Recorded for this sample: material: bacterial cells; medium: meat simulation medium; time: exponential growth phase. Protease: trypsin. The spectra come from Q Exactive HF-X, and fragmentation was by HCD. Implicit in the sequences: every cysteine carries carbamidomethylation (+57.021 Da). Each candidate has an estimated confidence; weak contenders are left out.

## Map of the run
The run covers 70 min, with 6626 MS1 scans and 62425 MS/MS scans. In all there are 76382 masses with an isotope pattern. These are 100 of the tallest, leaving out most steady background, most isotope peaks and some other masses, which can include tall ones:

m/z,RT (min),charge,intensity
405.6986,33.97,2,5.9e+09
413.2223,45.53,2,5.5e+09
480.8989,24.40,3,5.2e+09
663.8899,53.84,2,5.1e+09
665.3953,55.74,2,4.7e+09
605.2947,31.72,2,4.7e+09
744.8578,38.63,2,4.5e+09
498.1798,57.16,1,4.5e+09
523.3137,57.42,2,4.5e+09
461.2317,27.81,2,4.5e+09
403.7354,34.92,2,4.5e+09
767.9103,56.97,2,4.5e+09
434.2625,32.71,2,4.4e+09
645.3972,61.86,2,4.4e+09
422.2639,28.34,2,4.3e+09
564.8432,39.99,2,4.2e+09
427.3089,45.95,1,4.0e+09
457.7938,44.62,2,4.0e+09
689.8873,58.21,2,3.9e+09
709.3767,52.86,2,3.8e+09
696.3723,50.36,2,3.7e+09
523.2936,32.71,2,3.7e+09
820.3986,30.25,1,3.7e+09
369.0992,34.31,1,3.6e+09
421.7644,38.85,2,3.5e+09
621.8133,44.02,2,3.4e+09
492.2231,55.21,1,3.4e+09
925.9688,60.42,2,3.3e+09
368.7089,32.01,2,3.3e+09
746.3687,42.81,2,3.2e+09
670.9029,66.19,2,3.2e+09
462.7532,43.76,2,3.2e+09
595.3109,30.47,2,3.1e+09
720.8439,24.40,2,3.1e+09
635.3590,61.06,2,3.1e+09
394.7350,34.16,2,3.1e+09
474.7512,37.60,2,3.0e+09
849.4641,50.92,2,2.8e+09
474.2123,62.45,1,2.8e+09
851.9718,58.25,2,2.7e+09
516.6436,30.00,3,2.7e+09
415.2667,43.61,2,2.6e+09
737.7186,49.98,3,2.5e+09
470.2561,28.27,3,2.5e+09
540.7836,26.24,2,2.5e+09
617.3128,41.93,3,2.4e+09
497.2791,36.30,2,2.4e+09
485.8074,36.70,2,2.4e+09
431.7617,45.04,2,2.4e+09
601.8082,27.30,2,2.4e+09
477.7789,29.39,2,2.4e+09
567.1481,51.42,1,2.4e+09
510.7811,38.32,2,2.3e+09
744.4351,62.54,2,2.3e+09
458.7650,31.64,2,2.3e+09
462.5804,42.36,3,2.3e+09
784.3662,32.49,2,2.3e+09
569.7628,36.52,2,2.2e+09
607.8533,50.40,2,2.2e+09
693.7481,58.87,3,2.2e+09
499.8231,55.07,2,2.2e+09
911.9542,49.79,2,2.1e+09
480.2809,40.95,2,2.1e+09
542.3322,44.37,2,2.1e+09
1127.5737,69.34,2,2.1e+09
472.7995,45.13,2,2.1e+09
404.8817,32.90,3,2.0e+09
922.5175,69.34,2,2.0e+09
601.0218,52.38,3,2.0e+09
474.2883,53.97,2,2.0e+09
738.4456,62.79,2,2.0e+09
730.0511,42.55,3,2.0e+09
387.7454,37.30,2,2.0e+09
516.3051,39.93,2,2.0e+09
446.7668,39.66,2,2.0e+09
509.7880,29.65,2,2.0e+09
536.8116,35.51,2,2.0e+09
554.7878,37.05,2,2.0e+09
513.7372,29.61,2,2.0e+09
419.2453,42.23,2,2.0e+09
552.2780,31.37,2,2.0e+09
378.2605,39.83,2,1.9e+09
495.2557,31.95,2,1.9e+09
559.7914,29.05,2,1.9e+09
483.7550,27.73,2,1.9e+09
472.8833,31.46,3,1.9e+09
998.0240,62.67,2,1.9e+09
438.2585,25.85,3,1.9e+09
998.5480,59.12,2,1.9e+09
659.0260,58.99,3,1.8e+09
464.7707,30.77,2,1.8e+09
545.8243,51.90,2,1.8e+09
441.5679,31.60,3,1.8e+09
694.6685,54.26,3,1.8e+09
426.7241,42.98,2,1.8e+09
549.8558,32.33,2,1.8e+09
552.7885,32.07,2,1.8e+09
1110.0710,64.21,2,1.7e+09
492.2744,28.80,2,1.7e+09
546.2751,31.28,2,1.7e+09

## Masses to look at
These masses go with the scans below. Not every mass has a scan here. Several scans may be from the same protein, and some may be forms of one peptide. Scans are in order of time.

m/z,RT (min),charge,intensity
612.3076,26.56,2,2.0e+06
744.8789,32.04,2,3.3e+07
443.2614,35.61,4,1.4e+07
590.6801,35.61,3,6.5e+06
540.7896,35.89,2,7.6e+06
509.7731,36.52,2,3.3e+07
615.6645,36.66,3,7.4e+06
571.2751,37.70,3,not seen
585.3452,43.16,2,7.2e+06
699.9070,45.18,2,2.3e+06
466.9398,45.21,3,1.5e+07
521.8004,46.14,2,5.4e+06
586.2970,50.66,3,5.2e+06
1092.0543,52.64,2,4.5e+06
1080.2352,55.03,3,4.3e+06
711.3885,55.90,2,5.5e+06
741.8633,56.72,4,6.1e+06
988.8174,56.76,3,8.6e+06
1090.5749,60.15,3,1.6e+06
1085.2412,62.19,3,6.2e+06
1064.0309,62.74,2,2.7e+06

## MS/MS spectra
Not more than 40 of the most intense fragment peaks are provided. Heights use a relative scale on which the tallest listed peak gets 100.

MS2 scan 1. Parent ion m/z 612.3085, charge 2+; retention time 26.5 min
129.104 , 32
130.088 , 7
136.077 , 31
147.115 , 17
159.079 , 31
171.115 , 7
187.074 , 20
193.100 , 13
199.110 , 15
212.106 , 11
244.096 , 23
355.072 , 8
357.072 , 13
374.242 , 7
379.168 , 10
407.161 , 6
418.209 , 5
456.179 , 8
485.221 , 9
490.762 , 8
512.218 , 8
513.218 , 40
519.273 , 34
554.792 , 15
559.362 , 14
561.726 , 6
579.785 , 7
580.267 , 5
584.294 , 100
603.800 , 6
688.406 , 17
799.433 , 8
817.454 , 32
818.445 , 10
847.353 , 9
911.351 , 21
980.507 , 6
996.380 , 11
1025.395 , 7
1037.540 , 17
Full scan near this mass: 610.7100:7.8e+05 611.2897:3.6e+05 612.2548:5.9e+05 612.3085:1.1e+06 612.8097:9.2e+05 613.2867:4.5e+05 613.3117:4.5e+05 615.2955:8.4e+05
Fragment annotation: 147.12: y1, 374.24: y3, 559.36: y5, 688.41: y6, 817.45: y7, 490.76: y8++, 1037.54: y9, 519.27: y9++, 554.79: y10++, 187.07: b2, 244.10: b3, 407.16: b4, 129.10: y1-H2O, 130.09: y1-NH3, 799.43: y7-H2O, 159.08: a2, 379.17: a4, 136.08: immonium Y
Candidate: DAGYEEGKNLK [0.99]

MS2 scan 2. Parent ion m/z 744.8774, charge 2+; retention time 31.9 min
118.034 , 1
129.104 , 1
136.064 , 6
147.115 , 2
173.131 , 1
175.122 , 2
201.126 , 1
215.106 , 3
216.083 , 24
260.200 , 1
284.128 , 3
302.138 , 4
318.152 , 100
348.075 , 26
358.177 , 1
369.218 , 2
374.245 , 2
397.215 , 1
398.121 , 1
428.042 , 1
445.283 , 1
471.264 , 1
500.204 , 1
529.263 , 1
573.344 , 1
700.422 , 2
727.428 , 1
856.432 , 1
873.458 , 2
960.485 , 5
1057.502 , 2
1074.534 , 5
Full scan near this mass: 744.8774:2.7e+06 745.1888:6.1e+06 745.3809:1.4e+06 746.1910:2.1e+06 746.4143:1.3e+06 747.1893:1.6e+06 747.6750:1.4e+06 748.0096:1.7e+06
Fragment annotation: 147.12: y1, 260.20: y2, 374.25: y3, 445.28: y4, 573.34: y5, 873.46: y8, 960.49: y9, 1074.53: y10, 215.11: b2, 302.14: b3, 129.10: y1-H2O, 856.43: y8-NH3, 1057.50: y10-NH3, 284.13: b3-H2O, 397.22: b4-H2O
Candidate: VDSLNSQGDQANLK [0.99]

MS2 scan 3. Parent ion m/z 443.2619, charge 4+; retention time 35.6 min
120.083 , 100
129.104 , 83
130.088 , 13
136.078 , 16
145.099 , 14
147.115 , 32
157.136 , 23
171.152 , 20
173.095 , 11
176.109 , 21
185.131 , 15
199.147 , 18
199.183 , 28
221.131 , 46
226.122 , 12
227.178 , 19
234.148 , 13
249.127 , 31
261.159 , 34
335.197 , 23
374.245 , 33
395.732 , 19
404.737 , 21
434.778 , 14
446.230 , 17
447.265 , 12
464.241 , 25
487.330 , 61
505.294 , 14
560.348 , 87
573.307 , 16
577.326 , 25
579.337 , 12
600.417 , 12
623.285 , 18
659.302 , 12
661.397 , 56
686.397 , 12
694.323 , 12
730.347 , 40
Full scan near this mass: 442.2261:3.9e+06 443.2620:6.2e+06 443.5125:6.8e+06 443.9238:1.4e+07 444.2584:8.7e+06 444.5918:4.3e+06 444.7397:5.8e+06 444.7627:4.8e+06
Fragment annotation: 147.12: y1, 234.15: y2, 335.20: y3, 464.24: y4, 577.33: y5, 227.18: b2, 505.29: b10++, 129.10: y1-H2O, 130.09: y1-NH3, 446.23: y4-H2O, 199.18: a2
Candidate: ILKGEAKPGDLAIETSK [0.90]
Apparently also in the isolation window: ATNKEDAILLNK, charge 3, m/z 443.92; its peaks: 173.10: b2, 261.16: y2, 374.25: y3, 487.33: y4, 600.42: y5, 730.35: b7

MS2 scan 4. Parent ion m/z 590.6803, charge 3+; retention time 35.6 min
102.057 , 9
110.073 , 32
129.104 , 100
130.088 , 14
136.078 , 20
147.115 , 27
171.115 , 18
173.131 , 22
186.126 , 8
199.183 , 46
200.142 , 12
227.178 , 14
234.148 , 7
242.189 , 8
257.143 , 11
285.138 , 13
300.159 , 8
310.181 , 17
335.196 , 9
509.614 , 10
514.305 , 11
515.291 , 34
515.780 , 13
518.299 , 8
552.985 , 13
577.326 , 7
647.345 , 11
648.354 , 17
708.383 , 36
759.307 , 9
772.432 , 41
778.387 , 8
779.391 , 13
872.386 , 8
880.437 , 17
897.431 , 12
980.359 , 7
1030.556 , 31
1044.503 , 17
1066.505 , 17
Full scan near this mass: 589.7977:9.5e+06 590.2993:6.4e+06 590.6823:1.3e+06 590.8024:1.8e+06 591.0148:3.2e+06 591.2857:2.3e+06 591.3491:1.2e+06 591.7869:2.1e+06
The same neutral mass as scan 3, at another charge and at about the same time. Shared peaks include scan 3's b2, y1, y2, y3 and y5.
Fragment annotation: 147.12: y1, 234.15: y2, 335.20: y3, 577.33: y5, 1030.56: y10, 515.78: y10++, 708.38: y14++, 772.43: y15++, 515.29: y15+++, 552.99: y16+++, 227.18: b2, 129.10: y1-H2O, 130.09: y1-NH3, 199.18: a2, 300.16: int(DLA), 102.06: immonium E
Candidate: ILKGEAKPGDLAIETSK [0.99]
Apparently also in the isolation window: HFDEETIYK, charge 2, m/z 591.29; its peaks: 285.14: b2, 310.18: y2, 759.31: b6, 872.39: b7, 897.43: y7, 1044.50: y8

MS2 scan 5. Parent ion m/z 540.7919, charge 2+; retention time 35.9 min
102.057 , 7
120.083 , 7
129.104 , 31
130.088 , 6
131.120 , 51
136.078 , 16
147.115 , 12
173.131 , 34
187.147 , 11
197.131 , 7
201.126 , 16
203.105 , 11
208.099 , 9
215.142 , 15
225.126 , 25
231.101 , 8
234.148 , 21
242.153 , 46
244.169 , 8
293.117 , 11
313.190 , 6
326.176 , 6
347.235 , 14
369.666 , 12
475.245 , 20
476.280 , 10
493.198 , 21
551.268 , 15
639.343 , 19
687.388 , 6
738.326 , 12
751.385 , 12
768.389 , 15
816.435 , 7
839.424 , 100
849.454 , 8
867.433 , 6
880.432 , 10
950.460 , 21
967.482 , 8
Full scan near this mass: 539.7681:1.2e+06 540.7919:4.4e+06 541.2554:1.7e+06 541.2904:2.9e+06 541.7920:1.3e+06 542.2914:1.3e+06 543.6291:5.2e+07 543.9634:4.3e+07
Fragment annotation: 147.12: y1, 234.15: y2, 347.24: y3, 476.28: y4, 639.34: y5, 768.39: y6, 839.42: y7, 967.48: y8, 242.15: b2, 313.19: b3, 129.10: y1-H2O, 130.09: y1-NH3, 950.46: y8-NH3, 475.25: y8-H2O++, 225.13: b2-NH3, 173.13: int(IS-CO), 201.13: int(IS), 293.12: int(EY), 493.20: int(AEYE), 102.06: immonium E, 136.08: immonium Y
Candidate: LQAEYEISK [0.99]

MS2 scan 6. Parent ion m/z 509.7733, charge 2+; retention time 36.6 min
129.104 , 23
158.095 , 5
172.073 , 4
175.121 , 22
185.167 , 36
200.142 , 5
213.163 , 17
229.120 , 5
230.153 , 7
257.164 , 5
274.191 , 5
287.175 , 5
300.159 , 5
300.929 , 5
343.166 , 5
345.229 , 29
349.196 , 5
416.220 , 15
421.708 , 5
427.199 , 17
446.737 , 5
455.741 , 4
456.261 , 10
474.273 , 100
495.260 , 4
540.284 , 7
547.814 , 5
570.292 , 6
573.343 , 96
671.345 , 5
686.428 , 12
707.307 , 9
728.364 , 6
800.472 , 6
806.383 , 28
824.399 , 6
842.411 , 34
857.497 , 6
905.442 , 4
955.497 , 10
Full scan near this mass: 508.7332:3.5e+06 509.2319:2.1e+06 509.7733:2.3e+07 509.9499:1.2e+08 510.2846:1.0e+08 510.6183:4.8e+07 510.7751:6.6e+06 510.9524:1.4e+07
Fragment annotation: 349.20: y3, 707.31: y6, 806.38: y7, 213.16: b2, 129.10: y1-H2O, 200.14: y2-H2O, 185.17: a2
Candidate: LVVNEDMAK [0.99]
Apparently also in the isolation window: TKGEPGTGNIVEAVR, charge 3, m/z 509.95; its peaks: 175.12: y1, 230.15: b2, 274.19: y2, 287.18: b3, 345.23: y3, 416.22: b4, 474.27: y4, 573.34: y5, 671.35: b7, 686.43: y6, 728.36: b8, 800.47: y7, 842.41: b9, 857.50: y8, 955.50: b10

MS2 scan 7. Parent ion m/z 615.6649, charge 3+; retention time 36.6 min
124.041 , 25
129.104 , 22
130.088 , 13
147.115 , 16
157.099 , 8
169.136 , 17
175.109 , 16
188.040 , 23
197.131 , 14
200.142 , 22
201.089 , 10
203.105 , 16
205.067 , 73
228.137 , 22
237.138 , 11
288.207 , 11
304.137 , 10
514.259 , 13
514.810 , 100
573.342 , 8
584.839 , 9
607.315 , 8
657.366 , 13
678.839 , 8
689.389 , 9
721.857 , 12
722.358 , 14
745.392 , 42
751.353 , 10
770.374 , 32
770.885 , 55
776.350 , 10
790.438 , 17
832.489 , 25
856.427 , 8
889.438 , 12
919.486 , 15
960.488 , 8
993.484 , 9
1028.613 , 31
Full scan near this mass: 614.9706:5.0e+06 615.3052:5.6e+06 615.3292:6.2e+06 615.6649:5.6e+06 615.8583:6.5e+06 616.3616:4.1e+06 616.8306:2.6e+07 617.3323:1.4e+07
Fragment annotation: 147.12: y1, 573.34: y5, 745.39: y7, 960.49: y9, 228.14: b2, 657.37: b6, 129.10: y1-H2O, 130.09: y1-NH3, 856.43: y8-NH3, 200.14: a2
Candidate: NLKVDSLNSQGDQANLK with an M+1 precursor [0.90]

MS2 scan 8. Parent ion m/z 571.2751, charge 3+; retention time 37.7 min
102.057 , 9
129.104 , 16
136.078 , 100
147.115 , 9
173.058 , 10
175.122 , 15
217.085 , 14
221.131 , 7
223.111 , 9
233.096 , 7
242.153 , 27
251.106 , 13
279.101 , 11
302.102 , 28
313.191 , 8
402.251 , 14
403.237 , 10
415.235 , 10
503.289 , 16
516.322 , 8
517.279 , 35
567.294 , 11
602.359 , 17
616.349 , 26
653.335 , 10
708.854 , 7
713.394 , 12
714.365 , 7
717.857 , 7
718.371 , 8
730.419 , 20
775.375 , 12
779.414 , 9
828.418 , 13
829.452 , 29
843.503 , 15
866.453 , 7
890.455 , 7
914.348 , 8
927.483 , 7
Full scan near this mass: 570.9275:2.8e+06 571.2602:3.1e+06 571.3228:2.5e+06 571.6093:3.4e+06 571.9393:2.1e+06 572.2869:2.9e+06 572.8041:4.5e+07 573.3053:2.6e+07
Fragment annotation: none
Candidate: no reliable match

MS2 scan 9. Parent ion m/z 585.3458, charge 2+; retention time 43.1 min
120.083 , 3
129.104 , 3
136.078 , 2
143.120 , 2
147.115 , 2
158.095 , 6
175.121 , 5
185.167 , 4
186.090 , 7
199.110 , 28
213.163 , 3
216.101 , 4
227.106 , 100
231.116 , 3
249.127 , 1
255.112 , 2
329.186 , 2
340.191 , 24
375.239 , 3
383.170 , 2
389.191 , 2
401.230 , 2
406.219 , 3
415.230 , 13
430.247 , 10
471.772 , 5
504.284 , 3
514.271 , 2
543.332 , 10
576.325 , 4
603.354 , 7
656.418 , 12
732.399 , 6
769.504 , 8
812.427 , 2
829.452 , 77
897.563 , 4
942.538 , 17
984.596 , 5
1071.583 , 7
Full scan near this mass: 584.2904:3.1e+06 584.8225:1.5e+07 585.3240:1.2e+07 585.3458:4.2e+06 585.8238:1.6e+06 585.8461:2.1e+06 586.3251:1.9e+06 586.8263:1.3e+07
Fragment annotation: 175.12: y1, 430.25: y4, 543.33: y5, 656.42: y6, 769.50: y7, 897.56: y8, 984.60: y9, 186.09: b2, 514.27: b5, 255.11: b3-H2O, 383.17: b4-H2O, 158.10: a2
Candidate: NASQLILPASR [0.99]
Apparently also in the isolation window: PELPEVETVR, charge 2, m/z 584.82; its peaks: 227.11: b2, 340.19: b3, 375.24: y3, 504.28: y4, 603.35: y5, 732.40: y6, 829.45: y7, 942.54: y8, 1071.58: y9

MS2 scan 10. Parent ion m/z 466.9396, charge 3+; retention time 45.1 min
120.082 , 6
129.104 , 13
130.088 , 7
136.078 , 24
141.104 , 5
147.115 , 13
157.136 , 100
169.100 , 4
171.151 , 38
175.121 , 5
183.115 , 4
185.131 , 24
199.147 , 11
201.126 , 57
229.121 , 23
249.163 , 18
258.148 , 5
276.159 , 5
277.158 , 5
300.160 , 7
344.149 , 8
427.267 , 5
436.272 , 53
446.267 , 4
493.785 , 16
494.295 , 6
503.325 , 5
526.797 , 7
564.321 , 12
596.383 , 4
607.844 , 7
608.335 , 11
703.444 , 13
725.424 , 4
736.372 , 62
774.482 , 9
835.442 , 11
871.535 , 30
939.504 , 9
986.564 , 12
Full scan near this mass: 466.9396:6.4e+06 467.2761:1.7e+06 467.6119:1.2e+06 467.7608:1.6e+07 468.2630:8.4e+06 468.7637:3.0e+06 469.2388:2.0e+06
Fragment annotation: 147.12: y1, 276.16: y2, 503.33: y4, 703.44: y6, 774.48: y7, 871.54: y8, 436.27: y8++, 986.56: y9, 493.79: y9++, 607.84: y11++, 185.13: b2, 300.16: b3, 129.10: y1-H2O, 130.09: y1-NH3, 258.15: y2-H2O, 427.27: y8-H2O++, 157.14: a2, 141.10: int(PA-CO), 169.10: int(PA), 183.12: int(SI-H2O), 201.13: int(SI), 229.12: int(LD), 344.15: int(DID), 596.38: int(PASIKV)
Candidate: ALDIDPASIKVEK [0.99]

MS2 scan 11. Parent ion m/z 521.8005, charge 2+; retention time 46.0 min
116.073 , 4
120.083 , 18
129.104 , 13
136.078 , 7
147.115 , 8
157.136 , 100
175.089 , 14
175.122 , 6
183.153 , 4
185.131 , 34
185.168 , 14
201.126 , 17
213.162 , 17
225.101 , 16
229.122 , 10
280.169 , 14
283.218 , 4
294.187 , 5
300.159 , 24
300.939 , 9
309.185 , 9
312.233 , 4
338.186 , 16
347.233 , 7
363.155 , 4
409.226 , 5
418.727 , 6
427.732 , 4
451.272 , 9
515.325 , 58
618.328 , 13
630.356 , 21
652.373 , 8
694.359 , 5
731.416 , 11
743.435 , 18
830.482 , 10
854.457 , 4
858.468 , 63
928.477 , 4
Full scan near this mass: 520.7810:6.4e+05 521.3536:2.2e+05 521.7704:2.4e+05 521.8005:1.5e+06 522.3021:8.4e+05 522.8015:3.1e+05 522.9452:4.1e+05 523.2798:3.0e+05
Relative to scan 10, this peptide measures about 356.21 Da lighter. Recurring here: scan 10's b2, b3 and y1. Shifted by that mass: that scan's y6 to 347.23 (y3 here), y8 to 515.33 (y5 here), y9 to 630.36 (y6 here).
Fragment annotation: 147.12: y1, 347.23: y3, 515.33: y5, 630.36: y6, 743.44: y7, 858.47: y8, 185.13: b2, 300.16: b3, 129.10: y1-H2O, 157.14: a2, 201.13: int(SI), 229.12: int(LD)
Candidate: ALDIDPASIK [0.99]

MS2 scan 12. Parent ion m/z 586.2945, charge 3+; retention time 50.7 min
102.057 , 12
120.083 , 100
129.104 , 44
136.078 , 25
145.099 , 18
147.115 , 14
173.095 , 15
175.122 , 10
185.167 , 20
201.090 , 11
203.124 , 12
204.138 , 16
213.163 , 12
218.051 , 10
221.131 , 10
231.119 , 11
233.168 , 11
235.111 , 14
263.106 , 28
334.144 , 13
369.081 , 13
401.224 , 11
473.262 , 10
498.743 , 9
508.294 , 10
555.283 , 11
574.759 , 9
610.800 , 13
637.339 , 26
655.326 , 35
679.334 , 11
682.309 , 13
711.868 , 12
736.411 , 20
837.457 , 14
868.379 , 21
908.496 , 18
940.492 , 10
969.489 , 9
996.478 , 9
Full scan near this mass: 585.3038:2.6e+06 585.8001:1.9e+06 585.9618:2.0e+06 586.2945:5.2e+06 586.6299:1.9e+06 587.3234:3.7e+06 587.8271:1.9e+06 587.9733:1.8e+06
Fragment annotation: 147.12: y1, 204.14: y2, 682.31: y6, 868.38: y8, 996.48: y9, 498.74: y9++, 555.28: y10++, 655.33: y12++, 711.87: y13++, 334.14: b3, 129.10: y1-H2O, 610.80: y11-H2O++, 102.06: a1, 173.10: int(AE-CO), 201.09: int(AE), 120.08: immonium F, 136.08: immonium Y
Candidate: EGFLAELKDAGYEEGK with an M+1 precursor [0.90]

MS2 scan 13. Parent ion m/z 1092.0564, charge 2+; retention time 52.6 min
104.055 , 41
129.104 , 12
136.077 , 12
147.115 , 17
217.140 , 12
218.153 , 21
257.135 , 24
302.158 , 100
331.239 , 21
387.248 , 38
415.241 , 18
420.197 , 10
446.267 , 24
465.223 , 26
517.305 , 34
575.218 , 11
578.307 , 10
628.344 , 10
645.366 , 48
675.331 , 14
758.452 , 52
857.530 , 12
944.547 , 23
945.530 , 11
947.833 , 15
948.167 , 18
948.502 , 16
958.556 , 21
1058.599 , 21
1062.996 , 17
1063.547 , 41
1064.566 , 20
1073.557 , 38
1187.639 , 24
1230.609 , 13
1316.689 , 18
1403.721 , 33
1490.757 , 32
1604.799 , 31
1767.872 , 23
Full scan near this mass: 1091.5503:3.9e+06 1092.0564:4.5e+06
Fragment annotation: 147.12: y1, 218.15: y2, 331.24: y3, 446.27: y4, 517.31: y5, 645.37: y6, 758.45: y7, 944.55: y9, 1058.60: y10, 1187.64: y11, 1316.69: y12, 1403.72: y13, 1490.76: y14, 1604.80: y15, 1767.87: y16, 302.16: b3, 415.24: b4, 578.31: b5, 129.10: y1-H2O, 628.34: y6-NH3, 675.33: b6-NH3, 387.25: a4, 465.22: int(GMIY), 104.06: immonium M, 136.08: immonium Y
Candidate: IGMIYNSSEENSVIQADLAK with an M+1 precursor [0.99]

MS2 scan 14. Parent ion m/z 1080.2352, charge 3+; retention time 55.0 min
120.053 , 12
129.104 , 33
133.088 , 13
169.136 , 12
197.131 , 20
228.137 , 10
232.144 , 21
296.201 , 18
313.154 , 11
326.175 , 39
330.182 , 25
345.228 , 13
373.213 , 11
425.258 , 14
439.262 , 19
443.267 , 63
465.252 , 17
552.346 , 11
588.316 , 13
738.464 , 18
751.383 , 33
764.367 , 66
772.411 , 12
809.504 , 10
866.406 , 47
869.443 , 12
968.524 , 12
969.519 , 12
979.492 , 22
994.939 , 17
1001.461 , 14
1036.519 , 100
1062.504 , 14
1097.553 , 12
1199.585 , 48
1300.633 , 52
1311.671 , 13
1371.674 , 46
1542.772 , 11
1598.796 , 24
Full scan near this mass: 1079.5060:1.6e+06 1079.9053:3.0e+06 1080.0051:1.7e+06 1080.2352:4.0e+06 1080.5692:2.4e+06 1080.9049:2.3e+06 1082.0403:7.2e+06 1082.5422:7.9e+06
Fragment annotation: 232.14: y2, 345.23: y3, 588.32: y5, 751.38: y6, 866.41: y7, 979.49: y8, 1036.52: y9, 1199.59: y10, 1300.63: y11, 1371.67: y12, 1598.80: y15, 330.18: b3, 443.27: b4, 738.46: b7, 809.50: b8, 313.15: b3-NH3, 425.26: b4-H2O, 169.14: int(PV-CO), 197.13: int(PV), 228.14: int(QV), 296.20: int(PVV)
Candidate: SNKIPVVAGSTEQVEVGGLATYGIDYNELGR with an M+2 precursor [0.90]; alternatively SNKIPVVAGSTEQ(deam)VEVGGLATYGIDYNELGR with an M+1 precursor [0.10]
The extra dalton could be deamidation or an isotope peak.

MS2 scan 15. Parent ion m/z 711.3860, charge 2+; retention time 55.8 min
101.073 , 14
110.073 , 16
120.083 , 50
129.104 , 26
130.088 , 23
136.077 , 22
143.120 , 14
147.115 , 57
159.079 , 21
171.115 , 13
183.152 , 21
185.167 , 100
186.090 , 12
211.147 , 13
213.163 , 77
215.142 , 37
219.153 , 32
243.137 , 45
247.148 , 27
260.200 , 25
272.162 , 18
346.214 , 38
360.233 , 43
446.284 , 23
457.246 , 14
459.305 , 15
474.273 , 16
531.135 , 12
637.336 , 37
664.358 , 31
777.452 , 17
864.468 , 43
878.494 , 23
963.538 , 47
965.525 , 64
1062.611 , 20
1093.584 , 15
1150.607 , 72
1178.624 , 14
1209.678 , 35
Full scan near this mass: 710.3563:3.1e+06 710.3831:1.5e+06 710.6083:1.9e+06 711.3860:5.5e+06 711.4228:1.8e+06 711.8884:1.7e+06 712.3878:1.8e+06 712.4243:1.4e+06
Fragment annotation: 147.12: y1, 260.20: y2, 446.28: y3, 664.36: y5, 878.49: y7, 965.53: y8, 1093.58: y9, 1150.61: y10, 159.08: b2, 272.16: b3, 457.25: b5, 129.10: y1-H2O, 130.09: y1-NH3, 101.07: immonium Q
Candidate: TGIGQSTISMWIK [0.99]
Apparently also in the isolation window: IVFVVNIYQAQK, charge 2, m/z 711.43; its peaks: 213.16: b2, 346.21: y3, 360.23: b3, 459.31: b4, 474.27: y4, 637.34: y5, 864.47: y7, 963.54: y8, 1062.61: y9, 1209.68: y10

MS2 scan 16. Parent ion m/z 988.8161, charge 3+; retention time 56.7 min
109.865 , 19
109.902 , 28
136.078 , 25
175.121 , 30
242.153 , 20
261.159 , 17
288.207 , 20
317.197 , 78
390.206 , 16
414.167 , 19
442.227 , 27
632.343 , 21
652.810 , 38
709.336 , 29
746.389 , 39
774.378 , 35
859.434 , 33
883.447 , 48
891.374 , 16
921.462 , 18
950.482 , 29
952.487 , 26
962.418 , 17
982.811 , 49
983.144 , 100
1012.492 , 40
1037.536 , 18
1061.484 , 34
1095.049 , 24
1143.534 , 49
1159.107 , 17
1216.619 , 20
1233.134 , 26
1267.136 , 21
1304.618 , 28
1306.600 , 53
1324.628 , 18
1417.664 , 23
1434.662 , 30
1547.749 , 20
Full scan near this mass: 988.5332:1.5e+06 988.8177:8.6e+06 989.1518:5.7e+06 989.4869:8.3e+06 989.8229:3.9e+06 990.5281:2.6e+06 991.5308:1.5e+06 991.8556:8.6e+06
Fragment annotation: 175.12: y1, 317.20: y3, 632.34: y6, 746.39: y7, 883.45: y8, 442.23: y8++, 1012.49: y9, 1143.53: y10, 1306.60: y11, 1434.66: y12, 1547.75: y13, 774.38: y13++, 859.43: y15++, 952.49: y17++, 1037.54: y19++, 1095.05: y20++, 1159.11: y21++, 1216.62: y22++, 1267.14: y23++, 921.46: y26+++, 891.37: b9, 962.42: b10, 1061.48: b11, 1304.62: b14, 652.81: b14++, 1324.63: b25++, 414.17: b5-H2O, 982.81: precursor-H2O+++, 983.14: precursor-NH3+++, 242.15: int(LQ), 136.08: immonium Y
Candidate: DSGTATDKDAVSVGILQYMEHNSLDAAR [0.99]

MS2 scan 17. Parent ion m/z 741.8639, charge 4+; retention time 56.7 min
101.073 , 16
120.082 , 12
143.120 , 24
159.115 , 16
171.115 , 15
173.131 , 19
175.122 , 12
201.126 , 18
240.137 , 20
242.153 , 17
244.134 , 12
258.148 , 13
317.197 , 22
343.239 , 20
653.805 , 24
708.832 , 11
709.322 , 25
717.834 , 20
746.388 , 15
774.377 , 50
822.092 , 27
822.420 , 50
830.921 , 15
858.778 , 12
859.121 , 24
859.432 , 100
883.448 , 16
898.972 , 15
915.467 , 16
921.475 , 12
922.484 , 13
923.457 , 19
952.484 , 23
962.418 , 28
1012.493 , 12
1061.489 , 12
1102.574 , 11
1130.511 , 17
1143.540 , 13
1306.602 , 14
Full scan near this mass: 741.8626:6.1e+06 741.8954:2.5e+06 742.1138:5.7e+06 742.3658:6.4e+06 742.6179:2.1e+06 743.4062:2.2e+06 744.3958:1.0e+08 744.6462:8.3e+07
Same neutral mass as scan 16, at another charge and at about the same time. The peaks in common include that scan's y7, y8, y9, y10, y11, y13++, y15++ and y17++.
Fragment annotation: 175.12: y1, 317.20: y3, 746.39: y7, 883.45: y8, 1012.49: y9, 1143.54: y10, 1306.60: y11, 653.81: y11++, 717.83: y12++, 774.38: y13++, 830.92: y14++, 859.43: y15++, 952.48: y17++, 962.42: b10, 1061.49: b11, 708.83: y12-H2O++, 709.32: y12-NH3++, 1130.51: b12-H2O, 143.12: int(AV-CO), 171.12: int(AV), 173.13: int(SL-CO), 201.13: int(SL), 240.14: int(AVS-H2O), 242.15: int(LQ), 244.13: int(DK), 258.15: int(AVS), 101.07: immonium Q
Candidate: DSGTATDKDAVSVGILQYMEHNSLDAAR [0.90]

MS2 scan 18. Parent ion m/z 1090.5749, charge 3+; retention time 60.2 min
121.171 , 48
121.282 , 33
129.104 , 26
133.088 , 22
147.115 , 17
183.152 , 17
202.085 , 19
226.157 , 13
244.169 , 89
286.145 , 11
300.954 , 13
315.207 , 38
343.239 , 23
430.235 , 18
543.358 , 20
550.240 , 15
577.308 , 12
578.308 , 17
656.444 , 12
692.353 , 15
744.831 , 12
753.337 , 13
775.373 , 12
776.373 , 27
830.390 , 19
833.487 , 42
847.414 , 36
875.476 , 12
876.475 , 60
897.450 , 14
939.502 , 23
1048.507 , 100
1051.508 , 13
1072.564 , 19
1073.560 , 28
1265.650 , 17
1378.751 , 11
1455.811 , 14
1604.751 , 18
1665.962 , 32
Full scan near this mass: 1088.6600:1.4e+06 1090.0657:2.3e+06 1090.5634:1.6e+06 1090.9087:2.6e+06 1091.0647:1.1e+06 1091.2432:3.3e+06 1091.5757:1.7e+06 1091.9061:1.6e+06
Fragment annotation: 147.12: y1, 244.17: y2, 343.24: y3, 543.36: y5, 656.44: y6, 1455.81: y13, 1665.96: y15, 833.49: y15++, 202.09: b2, 897.45: b9, 753.34: b15++, 1604.75: b16, 129.10: y1-H2O, 226.16: y2-H2O, 744.83: b15-NH3++
Candidate: SNEKPGGNITGTSDM(ox)VPIDDQTNLLLSIVPK [0.90]

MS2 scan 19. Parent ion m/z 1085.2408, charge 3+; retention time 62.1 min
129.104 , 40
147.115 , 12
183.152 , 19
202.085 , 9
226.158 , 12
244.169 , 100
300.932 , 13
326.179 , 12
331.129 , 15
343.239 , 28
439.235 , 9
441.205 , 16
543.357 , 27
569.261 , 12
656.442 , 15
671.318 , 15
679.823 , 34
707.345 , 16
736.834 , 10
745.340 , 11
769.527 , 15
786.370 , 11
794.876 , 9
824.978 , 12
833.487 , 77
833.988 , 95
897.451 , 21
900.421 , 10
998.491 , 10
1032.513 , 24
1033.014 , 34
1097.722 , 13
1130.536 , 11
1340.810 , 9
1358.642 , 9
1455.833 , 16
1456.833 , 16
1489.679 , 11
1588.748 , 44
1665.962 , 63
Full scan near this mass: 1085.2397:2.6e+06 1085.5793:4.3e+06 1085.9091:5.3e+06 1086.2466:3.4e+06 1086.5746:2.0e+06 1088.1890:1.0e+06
Against scan 18, the neutral mass is about 16.00 Da lighter. Recurring here: that scan's y1, y2, y3, y5, y6, y13, y15 and y15++. Shifted by that mass, divided by the ion's charge: that scan's b15++ to 745.34, b16 to 1588.75.
Fragment annotation: 147.12: y1, 244.17: y2, 343.24: y3, 543.36: y5, 656.44: y6, 769.53: y7, 1455.83: y13, 1665.96: y15, 833.49: y15++, 202.09: b2, 331.13: b3, 897.45: b9, 1358.64: b14, 679.82: b14++, 1489.68: b15, 745.34: b15++, 1588.75: b16, 794.88: b16++, 129.10: y1-H2O, 226.16: y2-H2O, 824.98: y15-NH3++, 736.83: b15-NH3++, 786.37: b16-NH3++, 439.24: int(PGGNI), 441.21: int(PIDD), 569.26: int(PIDDQ), 833.99: y15++ 13C, 1456.83: y13 13C
Candidate: SNEKPGGNITGTSDMVPIDDQTNLLLSIVPK [0.90]

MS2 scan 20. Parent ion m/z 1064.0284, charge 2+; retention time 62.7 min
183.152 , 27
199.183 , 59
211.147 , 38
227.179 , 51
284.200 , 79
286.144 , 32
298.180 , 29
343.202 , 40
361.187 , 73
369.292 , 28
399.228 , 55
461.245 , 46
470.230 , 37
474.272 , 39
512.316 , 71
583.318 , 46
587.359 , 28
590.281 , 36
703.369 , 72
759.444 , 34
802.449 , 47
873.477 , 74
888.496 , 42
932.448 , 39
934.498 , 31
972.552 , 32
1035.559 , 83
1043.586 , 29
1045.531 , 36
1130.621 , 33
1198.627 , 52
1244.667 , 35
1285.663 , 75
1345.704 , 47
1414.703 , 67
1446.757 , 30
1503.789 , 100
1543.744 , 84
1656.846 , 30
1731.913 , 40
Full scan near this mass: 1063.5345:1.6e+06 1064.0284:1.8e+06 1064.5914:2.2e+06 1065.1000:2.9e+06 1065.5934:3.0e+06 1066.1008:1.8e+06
Fragment annotation: 361.19: y3, 474.27: y4, 587.36: y5, 759.44: y7, 888.50: y8, 1035.56: y9, 1198.63: y10, 1285.66: y11, 1414.70: y12, 1543.74: y13, 1656.85: y14, 470.23: b5, 583.32: b6, 284.20: int(LLG), 298.18: int(SPL)
Candidate: GDSPLLEESYFETALLGER with an M+1 precursor [0.99]

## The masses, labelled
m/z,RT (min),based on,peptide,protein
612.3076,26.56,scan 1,DAGYEEGKNLK,ABC transporter substrate-binding protein (A0AAW9JSW3)
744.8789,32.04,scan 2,VDSLNSQGDQANLK,ABC transporter substrate-binding protein (A0AAW9JSW3)
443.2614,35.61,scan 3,ILKGEAKPGDLAIETSK,ABC transporter substrate-binding protein (A0AAW9JSW3)
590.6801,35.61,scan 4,ILKGEAKPGDLAIETSK,ABC transporter substrate-binding protein (A0AAW9JSW3)
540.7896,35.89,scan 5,LQAEYEISK,HTH cro/C1-type domain-containing protein (A0AAW9KET5)
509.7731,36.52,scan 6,LVVNEDMAK,ABC transporter substrate-binding protein (A0AAW9JSW3)
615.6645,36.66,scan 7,NLKVDSLNSQGDQANLK with an M+1 precursor,ABC transporter substrate-binding protein (A0AAW9JSW3)
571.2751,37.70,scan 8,unknown,-
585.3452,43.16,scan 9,NASQLILPASR,HTH cro/C1-type domain-containing protein (A0AAW9KET5)
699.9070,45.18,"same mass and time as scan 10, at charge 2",ALDIDPASIKVEK,ABC transporter substrate-binding protein (A0AAW9JSW3)
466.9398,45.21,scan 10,ALDIDPASIKVEK,ABC transporter substrate-binding protein (A0AAW9JSW3)
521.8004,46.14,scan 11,ALDIDPASIK,ABC transporter substrate-binding protein (A0AAW9JSW3)
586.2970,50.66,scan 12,EGFLAELKDAGYEEGK with an M+1 precursor,ABC transporter substrate-binding protein (A0AAW9JSW3)
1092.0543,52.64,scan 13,IGMIYNSSEENSVIQADLAK with an M+1 precursor,ABC transporter substrate-binding protein (A0AAW9JSW3)
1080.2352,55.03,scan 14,SNKIPVVAGSTEQVEVGGLATYGIDYNELGR with an M+2 precursor,ABC transporter substrate-binding protein (A0AAW9JSW3)
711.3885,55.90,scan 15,TGIGQSTISMWIK,HTH cro/C1-type domain-containing protein (A0AAW9KET5)
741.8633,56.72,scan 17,DSGTATDKDAVSVGILQYMEHNSLDAAR,ABC transporter substrate-binding protein (A0AAW9JSW3)
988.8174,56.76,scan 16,DSGTATDKDAVSVGILQYMEHNSLDAAR,ABC transporter substrate-binding protein (A0AAW9JSW3)
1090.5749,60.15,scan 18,SNEKPGGNITGTSDM(ox)VPIDDQTNLLLSIVPK,ABC transporter substrate-binding protein (A0AAW9JSW3)
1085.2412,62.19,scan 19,SNEKPGGNITGTSDMVPIDDQTNLLLSIVPK,ABC transporter substrate-binding protein (A0AAW9JSW3)
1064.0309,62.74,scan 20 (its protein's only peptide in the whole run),GDSPLLEESYFETALLGER with an M+1 precursor,Histidine phosphatase family protein (A0AAW9K045) (rests on one peptide)

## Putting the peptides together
- Scans 1, 2, 3, 4, 6, 7, 10, 11, 12, 13, 14, 16, 17, 18 and 19: 12 peptides of ABC transporter substrate-binding protein (RAK27_06780, A0AAW9JSW3). These scans cover residues 32-92, 142-172, 176-195, 251-281, 290-306 and 310-331 of its 331 residues.
- Scans 5, 9 and 15: 3 peptides of HTH cro/C1-type domain-containing protein (RAK27_18565, A0AAW9KET5). These scans cover residues 31-43, 77-85 and 119-129 of its 187 residues.